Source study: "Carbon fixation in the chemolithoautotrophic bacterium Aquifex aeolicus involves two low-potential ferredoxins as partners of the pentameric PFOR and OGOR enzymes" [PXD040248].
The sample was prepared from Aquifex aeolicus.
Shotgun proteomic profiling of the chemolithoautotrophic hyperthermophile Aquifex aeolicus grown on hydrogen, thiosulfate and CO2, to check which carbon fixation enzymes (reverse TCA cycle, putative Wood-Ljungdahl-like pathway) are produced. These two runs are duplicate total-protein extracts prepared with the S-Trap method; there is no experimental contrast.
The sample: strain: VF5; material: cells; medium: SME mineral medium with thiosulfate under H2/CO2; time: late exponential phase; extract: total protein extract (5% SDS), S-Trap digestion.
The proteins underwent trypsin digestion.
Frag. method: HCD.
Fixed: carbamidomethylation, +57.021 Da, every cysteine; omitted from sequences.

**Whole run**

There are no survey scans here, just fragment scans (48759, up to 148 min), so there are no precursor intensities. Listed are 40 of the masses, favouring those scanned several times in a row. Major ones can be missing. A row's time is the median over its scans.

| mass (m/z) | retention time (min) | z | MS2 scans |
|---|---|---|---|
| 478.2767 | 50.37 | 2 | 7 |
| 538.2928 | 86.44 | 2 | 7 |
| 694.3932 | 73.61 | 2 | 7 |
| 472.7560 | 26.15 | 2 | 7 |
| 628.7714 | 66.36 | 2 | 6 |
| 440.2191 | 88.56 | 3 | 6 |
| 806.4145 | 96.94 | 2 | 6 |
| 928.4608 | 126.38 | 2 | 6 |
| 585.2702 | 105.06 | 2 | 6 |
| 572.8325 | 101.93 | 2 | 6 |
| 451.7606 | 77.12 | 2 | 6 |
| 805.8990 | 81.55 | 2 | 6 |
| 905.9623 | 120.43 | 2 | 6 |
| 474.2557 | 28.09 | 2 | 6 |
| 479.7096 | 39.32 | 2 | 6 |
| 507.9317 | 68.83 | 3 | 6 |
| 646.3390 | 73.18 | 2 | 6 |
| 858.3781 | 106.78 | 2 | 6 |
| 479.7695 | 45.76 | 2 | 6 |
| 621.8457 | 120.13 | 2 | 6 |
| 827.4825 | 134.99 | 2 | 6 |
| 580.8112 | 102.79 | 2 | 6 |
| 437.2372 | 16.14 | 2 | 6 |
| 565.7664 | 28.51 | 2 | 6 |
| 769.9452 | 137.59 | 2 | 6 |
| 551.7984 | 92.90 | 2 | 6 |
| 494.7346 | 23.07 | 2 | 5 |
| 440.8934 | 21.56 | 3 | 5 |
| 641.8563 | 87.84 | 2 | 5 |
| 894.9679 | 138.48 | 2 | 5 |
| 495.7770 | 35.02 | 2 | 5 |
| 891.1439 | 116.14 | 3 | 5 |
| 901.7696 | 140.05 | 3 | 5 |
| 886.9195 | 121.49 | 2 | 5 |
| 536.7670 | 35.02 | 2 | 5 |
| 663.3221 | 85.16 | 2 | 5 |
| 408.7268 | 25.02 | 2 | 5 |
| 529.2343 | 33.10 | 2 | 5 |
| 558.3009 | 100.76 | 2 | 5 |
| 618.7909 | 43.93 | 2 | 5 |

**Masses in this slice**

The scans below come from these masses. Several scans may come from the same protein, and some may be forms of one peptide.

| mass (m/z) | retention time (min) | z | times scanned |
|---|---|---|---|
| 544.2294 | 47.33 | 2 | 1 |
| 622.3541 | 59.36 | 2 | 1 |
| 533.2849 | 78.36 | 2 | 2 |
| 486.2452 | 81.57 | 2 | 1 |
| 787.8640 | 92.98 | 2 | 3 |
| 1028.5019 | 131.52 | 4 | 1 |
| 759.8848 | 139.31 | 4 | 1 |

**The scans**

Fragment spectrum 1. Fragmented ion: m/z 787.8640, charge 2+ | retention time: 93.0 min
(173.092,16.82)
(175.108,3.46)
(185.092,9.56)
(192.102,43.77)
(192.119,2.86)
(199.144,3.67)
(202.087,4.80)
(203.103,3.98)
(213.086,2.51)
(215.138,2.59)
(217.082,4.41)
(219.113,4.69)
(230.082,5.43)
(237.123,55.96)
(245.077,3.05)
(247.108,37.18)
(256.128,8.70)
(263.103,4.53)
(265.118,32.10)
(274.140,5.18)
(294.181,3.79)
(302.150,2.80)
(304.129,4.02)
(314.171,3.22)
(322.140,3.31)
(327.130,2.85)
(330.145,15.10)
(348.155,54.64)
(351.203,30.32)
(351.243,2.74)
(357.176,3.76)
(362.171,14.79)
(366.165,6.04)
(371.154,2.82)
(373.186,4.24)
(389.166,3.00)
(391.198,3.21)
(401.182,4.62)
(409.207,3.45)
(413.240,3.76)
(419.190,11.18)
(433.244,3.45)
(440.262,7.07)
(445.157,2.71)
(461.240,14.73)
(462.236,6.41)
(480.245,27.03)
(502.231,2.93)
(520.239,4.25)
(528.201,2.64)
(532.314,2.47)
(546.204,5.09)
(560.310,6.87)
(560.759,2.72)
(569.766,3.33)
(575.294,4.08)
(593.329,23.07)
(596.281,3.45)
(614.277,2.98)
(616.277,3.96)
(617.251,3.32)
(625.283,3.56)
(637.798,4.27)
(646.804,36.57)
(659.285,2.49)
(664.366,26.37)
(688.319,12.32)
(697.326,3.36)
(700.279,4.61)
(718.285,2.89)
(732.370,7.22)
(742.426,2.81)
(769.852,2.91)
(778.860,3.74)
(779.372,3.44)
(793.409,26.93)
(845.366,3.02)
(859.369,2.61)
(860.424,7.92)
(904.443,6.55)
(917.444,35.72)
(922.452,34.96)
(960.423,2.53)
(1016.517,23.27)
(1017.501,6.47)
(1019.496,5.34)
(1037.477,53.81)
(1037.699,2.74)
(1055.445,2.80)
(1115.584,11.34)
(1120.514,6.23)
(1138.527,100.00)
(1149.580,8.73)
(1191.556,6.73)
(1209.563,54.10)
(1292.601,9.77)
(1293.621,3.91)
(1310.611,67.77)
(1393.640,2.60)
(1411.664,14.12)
Candidate: YTTATDEEALEGFK
Match probability: 0.99
Source protein: Tryptophan synthase beta chain 1 (trpB1, O66923)
Peak identities: TA internal (173.092) | TT-CO internal (175.108) | TT-H2O internal (185.092) | TT internal (203.103) | TD internal (217.082) | a2 (237.123) | DE internal (245.077) | b2-H2O (247.108) | TTA-H2O internal (256.128) | b2 (265.118) | TTA internal (274.140) | y2 (294.181) | EAL internal (314.171) | b3-H2O (348.155) | y3 (351.203) | b3 (366.165) | TATD internal (389.166) | b4-H2O (419.190) | DEEA internal (445.157) | y4-H2O (462.236) | y4 (480.245) | b5-H2O (520.239) | y10-H2O^2 (560.759) | y10^2 (569.766) | y5 (593.329) | y11-H2O^2 (596.281) | y12-H2O^2 (646.804) | y6 (664.366) | y13-H2O^2 (697.326) | p-H2O^2 (778.860) | y7 (793.409) | y8-H2O (904.443) | y8 (922.452) | y9 (1037.477) | y10-H2O (1120.514) | y10 (1138.527) | y11-H2O (1191.556) | y11 (1209.563) | y12-H2O (1292.601) | y12 (1310.611) | y13-H2O (1393.640) | y13 (1411.664)

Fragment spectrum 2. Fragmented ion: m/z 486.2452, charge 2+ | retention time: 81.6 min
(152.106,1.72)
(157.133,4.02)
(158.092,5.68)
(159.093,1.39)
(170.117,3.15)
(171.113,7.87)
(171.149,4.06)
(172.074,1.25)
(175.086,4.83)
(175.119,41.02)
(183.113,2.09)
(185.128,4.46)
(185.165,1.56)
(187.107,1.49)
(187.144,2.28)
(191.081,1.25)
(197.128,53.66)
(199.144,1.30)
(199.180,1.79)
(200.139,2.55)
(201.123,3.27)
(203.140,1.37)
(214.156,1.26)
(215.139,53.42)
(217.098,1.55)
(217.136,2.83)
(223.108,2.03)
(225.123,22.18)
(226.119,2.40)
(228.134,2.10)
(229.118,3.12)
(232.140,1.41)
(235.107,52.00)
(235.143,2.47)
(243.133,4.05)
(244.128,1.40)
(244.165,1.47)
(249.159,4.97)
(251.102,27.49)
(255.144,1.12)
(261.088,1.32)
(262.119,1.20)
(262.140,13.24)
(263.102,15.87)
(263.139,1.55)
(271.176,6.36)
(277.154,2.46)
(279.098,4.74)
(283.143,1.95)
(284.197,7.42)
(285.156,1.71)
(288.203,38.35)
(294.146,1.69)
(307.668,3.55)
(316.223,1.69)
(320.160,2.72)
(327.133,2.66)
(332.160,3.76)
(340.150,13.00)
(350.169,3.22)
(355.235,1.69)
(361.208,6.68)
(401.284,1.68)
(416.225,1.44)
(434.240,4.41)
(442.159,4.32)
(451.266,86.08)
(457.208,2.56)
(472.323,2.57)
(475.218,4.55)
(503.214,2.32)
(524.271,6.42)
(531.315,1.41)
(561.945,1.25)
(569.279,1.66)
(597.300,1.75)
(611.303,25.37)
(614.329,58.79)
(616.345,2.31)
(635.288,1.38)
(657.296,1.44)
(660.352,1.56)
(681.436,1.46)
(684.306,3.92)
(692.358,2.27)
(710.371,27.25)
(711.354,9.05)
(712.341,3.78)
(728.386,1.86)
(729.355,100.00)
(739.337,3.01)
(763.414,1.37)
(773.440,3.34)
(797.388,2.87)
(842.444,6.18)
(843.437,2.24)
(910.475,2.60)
Candidate: ELDYYLR
Match probability: 0.99
Source protein: Tryptophan synthase beta chain 1 (trpB1, O66923)
Peak identities: y1-NH3 (158.092) | y1 (175.119) | LD-CO internal (201.123) | a2 (215.139) | b2-H2O (225.123) | LD internal (229.118) | b2 (243.133) | YL-CO internal (249.159) | DY-CO internal (251.102) | y2-NH3 (271.176) | YL internal (277.154) | DY internal (279.098) | y2 (288.203) | y4^2 (307.668) | YY internal (327.133) | b3-H2O (340.150) | y3-NH3 (434.240) | DYY internal (442.159) | y3 (451.266) | b4-H2O (503.214) | y4-NH3 (597.300) | y4 (614.329) | y5 (729.355) | y6 (842.444)
Likely interfering peptide: DFVSYVDK/2 at m/z 486.74, with y2 (262.140) | b2 (263.102) | y3 (361.208) | y4 (524.271) | y5 (611.303) | y6 (710.371)

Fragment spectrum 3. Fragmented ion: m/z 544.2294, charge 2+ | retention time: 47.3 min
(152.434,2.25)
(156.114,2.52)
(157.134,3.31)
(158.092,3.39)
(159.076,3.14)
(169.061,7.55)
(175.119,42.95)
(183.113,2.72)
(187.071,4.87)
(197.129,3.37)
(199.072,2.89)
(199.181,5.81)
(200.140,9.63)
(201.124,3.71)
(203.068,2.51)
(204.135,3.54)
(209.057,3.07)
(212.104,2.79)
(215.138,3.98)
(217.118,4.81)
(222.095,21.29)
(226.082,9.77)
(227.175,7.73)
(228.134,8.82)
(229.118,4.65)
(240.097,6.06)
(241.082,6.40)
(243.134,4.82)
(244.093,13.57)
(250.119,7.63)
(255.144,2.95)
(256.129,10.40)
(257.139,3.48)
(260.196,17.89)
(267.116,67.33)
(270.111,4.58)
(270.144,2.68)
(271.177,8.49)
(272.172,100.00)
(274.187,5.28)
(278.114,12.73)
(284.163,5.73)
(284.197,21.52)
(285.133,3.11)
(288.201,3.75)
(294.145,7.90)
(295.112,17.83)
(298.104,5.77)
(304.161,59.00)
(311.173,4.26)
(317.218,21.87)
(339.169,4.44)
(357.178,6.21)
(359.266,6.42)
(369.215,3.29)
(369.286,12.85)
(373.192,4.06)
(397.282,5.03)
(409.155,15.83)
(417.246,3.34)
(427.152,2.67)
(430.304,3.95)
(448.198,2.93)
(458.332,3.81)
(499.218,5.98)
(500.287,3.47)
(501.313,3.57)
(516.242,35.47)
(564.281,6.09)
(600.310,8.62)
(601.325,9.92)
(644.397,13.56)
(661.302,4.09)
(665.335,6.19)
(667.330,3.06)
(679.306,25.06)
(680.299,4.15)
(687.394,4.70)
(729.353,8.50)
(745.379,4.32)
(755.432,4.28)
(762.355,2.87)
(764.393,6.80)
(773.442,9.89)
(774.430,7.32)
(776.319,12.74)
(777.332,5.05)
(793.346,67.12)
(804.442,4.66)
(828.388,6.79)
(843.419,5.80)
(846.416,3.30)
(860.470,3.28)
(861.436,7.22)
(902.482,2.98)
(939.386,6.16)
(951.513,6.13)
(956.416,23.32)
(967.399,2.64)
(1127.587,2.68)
Candidate: MYNYPDER
Match probability: 0.99
Source protein: Tryptophan synthase beta chain 1 (trpB1, O66923)
Peak identities: y1-NH3 (158.092) | y1 (175.119) | a2 (267.116) | b2 (295.112) | y2 (304.161) | b3 (409.155) | y4-NH3 (499.218) | y4 (516.242) | y5-H2O (661.302) | y5 (679.306) | y6-NH3 (776.319) | y6 (793.346) | y7-NH3 (939.386) | y7 (956.416)

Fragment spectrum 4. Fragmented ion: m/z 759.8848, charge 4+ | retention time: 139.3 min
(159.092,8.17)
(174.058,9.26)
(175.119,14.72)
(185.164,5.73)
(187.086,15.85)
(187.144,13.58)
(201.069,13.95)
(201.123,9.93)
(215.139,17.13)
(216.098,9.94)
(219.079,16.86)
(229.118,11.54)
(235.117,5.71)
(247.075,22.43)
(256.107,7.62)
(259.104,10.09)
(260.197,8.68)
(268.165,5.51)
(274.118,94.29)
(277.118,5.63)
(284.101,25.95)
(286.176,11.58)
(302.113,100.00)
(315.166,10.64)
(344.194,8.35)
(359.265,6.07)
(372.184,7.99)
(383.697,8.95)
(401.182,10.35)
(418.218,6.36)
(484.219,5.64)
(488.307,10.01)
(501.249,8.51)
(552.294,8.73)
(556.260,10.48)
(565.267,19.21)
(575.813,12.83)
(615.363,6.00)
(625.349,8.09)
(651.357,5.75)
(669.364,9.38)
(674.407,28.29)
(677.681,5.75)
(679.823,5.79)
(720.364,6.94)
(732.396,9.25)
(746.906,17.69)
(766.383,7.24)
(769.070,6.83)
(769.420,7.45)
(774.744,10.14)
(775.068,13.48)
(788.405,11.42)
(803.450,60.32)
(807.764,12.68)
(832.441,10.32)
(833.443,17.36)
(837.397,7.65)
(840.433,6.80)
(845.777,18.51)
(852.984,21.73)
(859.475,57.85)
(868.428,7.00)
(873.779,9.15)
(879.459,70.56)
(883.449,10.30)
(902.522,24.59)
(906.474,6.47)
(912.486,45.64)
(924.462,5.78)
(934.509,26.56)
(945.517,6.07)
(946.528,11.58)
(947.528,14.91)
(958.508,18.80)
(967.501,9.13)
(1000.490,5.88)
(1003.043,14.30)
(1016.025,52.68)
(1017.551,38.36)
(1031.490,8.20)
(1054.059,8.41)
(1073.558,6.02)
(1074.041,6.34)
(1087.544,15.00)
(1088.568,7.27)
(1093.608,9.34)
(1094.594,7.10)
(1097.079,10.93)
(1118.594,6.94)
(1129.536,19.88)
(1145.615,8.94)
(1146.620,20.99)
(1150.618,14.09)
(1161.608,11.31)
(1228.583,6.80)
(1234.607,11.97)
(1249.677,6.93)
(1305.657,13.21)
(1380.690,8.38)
Candidate: DWVTNVESTHYVIGSVVGPHPFPMIVR
Match probability: 0.90
Source protein: Tryptophan synthase beta chain 1 (trpB1, O66923)
Peak identities: W immonium (159.092) | y1 (175.119) | VT internal (201.123) | TN internal (216.098) | VE internal (229.118) | PH internal (235.117) | SVV-H2O internal (268.165) | a2 (274.118) | b2-H2O (284.101) | SVV internal (286.176) | b2 (302.113) | VTN internal (315.166) | b3 (401.182) | b4-H2O (484.219) | WVTN internal (501.249) | y10^2 (575.813) | y5 (615.363) | y11^2 (625.349) | y14^2 (746.906) | y21^3 (774.744) | y15^2 (803.450) | y22^3 (807.764) | y23^3 (845.777) | y16^2 (852.984) | y7 (859.475) | y24^3 (879.459) | y25^3 (912.486) | y17^2 (934.509) | y18^2 (1003.043) | y20-NH3^2 (1088.568) | y9 (1093.608) | y20^2 (1097.079) | b21-NH3^2 (1129.536) | y10 (1150.618) | y21^2 (1161.608) | y11 (1249.677)

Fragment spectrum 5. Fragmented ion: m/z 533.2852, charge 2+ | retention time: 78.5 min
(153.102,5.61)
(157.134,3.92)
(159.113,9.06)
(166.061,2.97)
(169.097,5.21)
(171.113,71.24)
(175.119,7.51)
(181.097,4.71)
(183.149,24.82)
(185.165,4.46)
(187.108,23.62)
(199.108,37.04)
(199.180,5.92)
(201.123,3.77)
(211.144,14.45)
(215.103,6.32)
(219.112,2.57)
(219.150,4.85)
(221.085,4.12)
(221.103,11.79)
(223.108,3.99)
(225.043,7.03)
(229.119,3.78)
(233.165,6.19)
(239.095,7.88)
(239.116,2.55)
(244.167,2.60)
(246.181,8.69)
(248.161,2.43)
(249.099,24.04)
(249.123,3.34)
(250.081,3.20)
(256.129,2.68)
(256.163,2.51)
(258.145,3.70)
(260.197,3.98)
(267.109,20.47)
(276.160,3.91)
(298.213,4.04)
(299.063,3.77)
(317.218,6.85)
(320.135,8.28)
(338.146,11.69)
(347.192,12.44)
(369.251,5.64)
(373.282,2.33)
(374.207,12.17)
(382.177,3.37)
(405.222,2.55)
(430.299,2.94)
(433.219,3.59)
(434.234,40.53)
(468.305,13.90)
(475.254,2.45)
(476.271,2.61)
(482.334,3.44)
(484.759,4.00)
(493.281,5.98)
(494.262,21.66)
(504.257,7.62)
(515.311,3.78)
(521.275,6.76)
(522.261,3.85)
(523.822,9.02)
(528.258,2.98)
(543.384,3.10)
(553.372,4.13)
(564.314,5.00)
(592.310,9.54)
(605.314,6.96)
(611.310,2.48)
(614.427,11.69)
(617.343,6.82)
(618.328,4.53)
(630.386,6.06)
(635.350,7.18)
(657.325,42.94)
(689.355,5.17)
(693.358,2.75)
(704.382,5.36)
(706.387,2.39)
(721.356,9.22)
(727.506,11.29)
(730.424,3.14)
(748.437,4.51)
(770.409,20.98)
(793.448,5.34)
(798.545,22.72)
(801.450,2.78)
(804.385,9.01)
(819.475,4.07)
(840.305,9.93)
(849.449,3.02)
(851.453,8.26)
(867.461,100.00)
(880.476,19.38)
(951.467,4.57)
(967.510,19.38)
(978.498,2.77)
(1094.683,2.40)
Candidate: PTPLYFAEK
Match probability: 0.99
Source protein: Tryptophan synthase beta chain 1 (trpB1, O66923)
Peak identities: a2 (171.113) | b2-H2O (181.097) | b2 (199.108) | y2-H2O (258.145) | y3 (347.192) | PLY internal (374.207) | YFA internal (382.177) | y7^2 (434.234) | TPLY internal (475.254) | y8^2 (484.759) | y4 (494.262) | PLYF internal (521.275) | PLYFA internal (592.310) | y5 (657.325) | PLYFAE internal (721.356) | y6 (770.409) | y7-H2O (849.449) | y7 (867.461)

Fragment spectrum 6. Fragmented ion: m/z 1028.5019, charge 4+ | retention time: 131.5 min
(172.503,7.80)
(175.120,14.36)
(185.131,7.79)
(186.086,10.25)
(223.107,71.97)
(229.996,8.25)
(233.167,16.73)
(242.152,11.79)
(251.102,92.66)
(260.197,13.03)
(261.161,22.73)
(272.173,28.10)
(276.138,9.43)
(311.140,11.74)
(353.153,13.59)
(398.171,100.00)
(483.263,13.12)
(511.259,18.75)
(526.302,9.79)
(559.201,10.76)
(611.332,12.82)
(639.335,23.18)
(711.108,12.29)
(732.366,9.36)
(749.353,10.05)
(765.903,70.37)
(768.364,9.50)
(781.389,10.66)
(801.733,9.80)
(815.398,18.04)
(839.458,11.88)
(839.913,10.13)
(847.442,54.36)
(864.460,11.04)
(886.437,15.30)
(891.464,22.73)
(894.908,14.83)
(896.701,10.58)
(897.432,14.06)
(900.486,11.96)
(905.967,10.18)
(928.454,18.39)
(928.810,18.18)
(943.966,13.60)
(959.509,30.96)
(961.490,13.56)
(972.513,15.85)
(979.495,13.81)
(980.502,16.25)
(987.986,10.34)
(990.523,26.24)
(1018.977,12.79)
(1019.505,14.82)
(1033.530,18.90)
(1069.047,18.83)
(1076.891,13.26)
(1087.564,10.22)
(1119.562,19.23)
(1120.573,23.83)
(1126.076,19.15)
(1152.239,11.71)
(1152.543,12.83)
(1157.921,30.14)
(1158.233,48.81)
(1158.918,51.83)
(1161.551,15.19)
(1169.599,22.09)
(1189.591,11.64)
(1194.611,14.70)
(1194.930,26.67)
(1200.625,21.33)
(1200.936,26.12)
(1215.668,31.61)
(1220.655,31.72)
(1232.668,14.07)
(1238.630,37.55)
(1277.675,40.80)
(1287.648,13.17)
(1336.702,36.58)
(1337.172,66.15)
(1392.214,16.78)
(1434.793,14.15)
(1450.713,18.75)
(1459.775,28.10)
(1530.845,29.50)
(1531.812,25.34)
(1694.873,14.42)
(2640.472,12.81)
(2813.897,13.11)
Candidate: SYFLQDEEGQIQPTHSISAGLDYPGVGPEHALFHEIK at M+1
Match probability: 0.85
Source protein: Tryptophan synthase beta chain 1 (trpB1, O66923)
Peak identities: a2 (223.107) | AGL internal (242.152) | b2 (251.102) | y2 (260.197) | b3 (398.171) | a4 (483.263) | b4 (511.259) | y4 (526.302) | y11^2 (639.335) | y14^2 (765.903) | y15^2 (847.442) | y25^3 (891.464) | y17^2 (961.490) | y29^3 (1033.530) | y20^2 (1069.047) | y31^3 (1119.562) | y32^3 (1157.921) | y10 (1220.655) | y11 (1277.675) | y25^2 (1336.702) | y26-NH3^2 (1392.214)

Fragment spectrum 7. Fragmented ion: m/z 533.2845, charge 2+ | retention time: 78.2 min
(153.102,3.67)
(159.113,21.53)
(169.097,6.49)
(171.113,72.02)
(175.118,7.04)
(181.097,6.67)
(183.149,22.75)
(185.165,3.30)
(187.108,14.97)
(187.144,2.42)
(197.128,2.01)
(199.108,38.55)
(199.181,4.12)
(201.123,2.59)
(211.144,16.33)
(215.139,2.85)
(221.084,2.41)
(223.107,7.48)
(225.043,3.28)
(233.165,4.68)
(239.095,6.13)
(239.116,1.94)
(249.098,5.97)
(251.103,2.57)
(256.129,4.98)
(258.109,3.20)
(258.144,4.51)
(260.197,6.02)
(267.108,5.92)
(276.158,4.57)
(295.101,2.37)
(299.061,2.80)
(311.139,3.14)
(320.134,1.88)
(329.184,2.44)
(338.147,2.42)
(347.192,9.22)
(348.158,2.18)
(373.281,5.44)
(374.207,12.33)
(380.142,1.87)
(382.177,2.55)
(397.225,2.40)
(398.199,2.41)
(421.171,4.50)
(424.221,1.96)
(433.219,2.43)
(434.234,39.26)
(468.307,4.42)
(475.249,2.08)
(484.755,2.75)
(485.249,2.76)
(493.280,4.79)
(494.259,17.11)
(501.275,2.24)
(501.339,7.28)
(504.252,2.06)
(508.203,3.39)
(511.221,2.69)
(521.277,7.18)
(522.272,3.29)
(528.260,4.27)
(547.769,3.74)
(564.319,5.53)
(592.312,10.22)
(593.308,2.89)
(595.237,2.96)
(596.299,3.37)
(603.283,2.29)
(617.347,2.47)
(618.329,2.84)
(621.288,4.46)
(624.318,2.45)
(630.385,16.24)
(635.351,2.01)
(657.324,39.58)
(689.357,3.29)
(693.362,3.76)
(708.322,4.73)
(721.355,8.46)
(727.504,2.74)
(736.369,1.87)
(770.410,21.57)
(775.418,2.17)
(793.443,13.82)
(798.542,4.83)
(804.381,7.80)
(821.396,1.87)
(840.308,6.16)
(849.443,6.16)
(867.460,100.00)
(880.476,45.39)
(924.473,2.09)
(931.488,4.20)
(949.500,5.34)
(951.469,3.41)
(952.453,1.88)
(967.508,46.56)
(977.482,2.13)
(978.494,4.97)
Same precursor as scan 5 and at about the same time. The peaks in common include scan 5's b2, y3, y4, y5, y6, y7, y7^2 and y8^2.
Candidate: PTPLYFAEK
Match probability: 0.99
Source protein: Tryptophan synthase beta chain 1 (trpB1, O66923)
Peak identities: a2 (171.113) | b2-H2O (181.097) | PL-CO internal (183.149) | b2 (199.108) | PL internal (211.144) | y2-H2O (258.144) | y2 (276.158) | YF internal (311.139) | y3-H2O (329.184) | y3 (347.192) | FAE internal (348.158) | PLY internal (374.207) | YFA internal (382.177) | LYF internal (424.221) | y7^2 (434.234) | y8^2 (484.755) | y4 (494.259) | YFAE internal (511.221) | PLYF internal (521.277) | PLYFA internal (592.312) | y5 (657.324) | PLYFAE internal (721.355) | y6 (770.410) | y7-H2O (849.443) | y7 (867.460)

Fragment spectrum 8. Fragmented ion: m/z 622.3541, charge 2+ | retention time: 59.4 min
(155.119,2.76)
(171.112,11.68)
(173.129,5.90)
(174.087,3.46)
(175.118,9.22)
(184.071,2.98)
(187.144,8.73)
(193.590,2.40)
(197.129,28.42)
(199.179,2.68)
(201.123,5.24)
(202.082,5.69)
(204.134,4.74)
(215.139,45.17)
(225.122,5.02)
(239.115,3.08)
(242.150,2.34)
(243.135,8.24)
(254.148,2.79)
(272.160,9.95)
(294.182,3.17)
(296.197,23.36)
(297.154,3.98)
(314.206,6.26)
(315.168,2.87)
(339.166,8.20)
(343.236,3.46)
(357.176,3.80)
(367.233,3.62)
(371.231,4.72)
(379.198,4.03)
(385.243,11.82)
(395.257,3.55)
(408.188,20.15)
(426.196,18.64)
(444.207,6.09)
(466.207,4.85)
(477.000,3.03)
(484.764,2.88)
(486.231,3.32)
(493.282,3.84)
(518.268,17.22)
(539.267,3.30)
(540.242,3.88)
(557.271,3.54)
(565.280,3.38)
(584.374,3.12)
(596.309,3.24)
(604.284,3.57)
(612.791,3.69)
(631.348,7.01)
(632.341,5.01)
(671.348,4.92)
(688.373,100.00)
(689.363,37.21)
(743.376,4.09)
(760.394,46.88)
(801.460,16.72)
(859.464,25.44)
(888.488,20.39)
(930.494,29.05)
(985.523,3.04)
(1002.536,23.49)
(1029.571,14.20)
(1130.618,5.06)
Candidate: unassigned
Some peaks fit a peptide that may have been co-isolated: EINSIGITNQR/2 at m/z 622.83, with y1 (175.118) | b2 (243.135) | b3 (357.176) | b4 (444.207) | y4 (518.268) | y5 (631.348) | y6 (688.373) | y7 (801.460) | y8 (888.488) | y9 (1002.536)

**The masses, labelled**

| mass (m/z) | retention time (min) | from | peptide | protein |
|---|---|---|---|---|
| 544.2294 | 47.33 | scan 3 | MYNYPDER | trpB1 |
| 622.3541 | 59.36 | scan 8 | no label | - |
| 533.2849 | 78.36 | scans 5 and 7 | PTPLYFAEK | trpB1 |
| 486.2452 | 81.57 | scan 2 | ELDYYLR | trpB1 |
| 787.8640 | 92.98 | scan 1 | YTTATDEEALEGFK | trpB1 |
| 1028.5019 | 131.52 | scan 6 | SYFLQDEEGQIQPTHSISAGLDYPGVGPEHALFHEIK at M+1 | trpB1 |
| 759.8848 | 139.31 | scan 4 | DWVTNVESTHYVIGSVVGPHPFPMIVR | trpB1 |

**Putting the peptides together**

- Scans 1, 2, 3, 4, 5, 6 and 7: 6 peptides of Tryptophan synthase beta chain 1 (trpB1, O66923). These scans cover residues 1-8, 46-52, 58-66, 179-205, 287-323 and 327-340 of its 397 residues.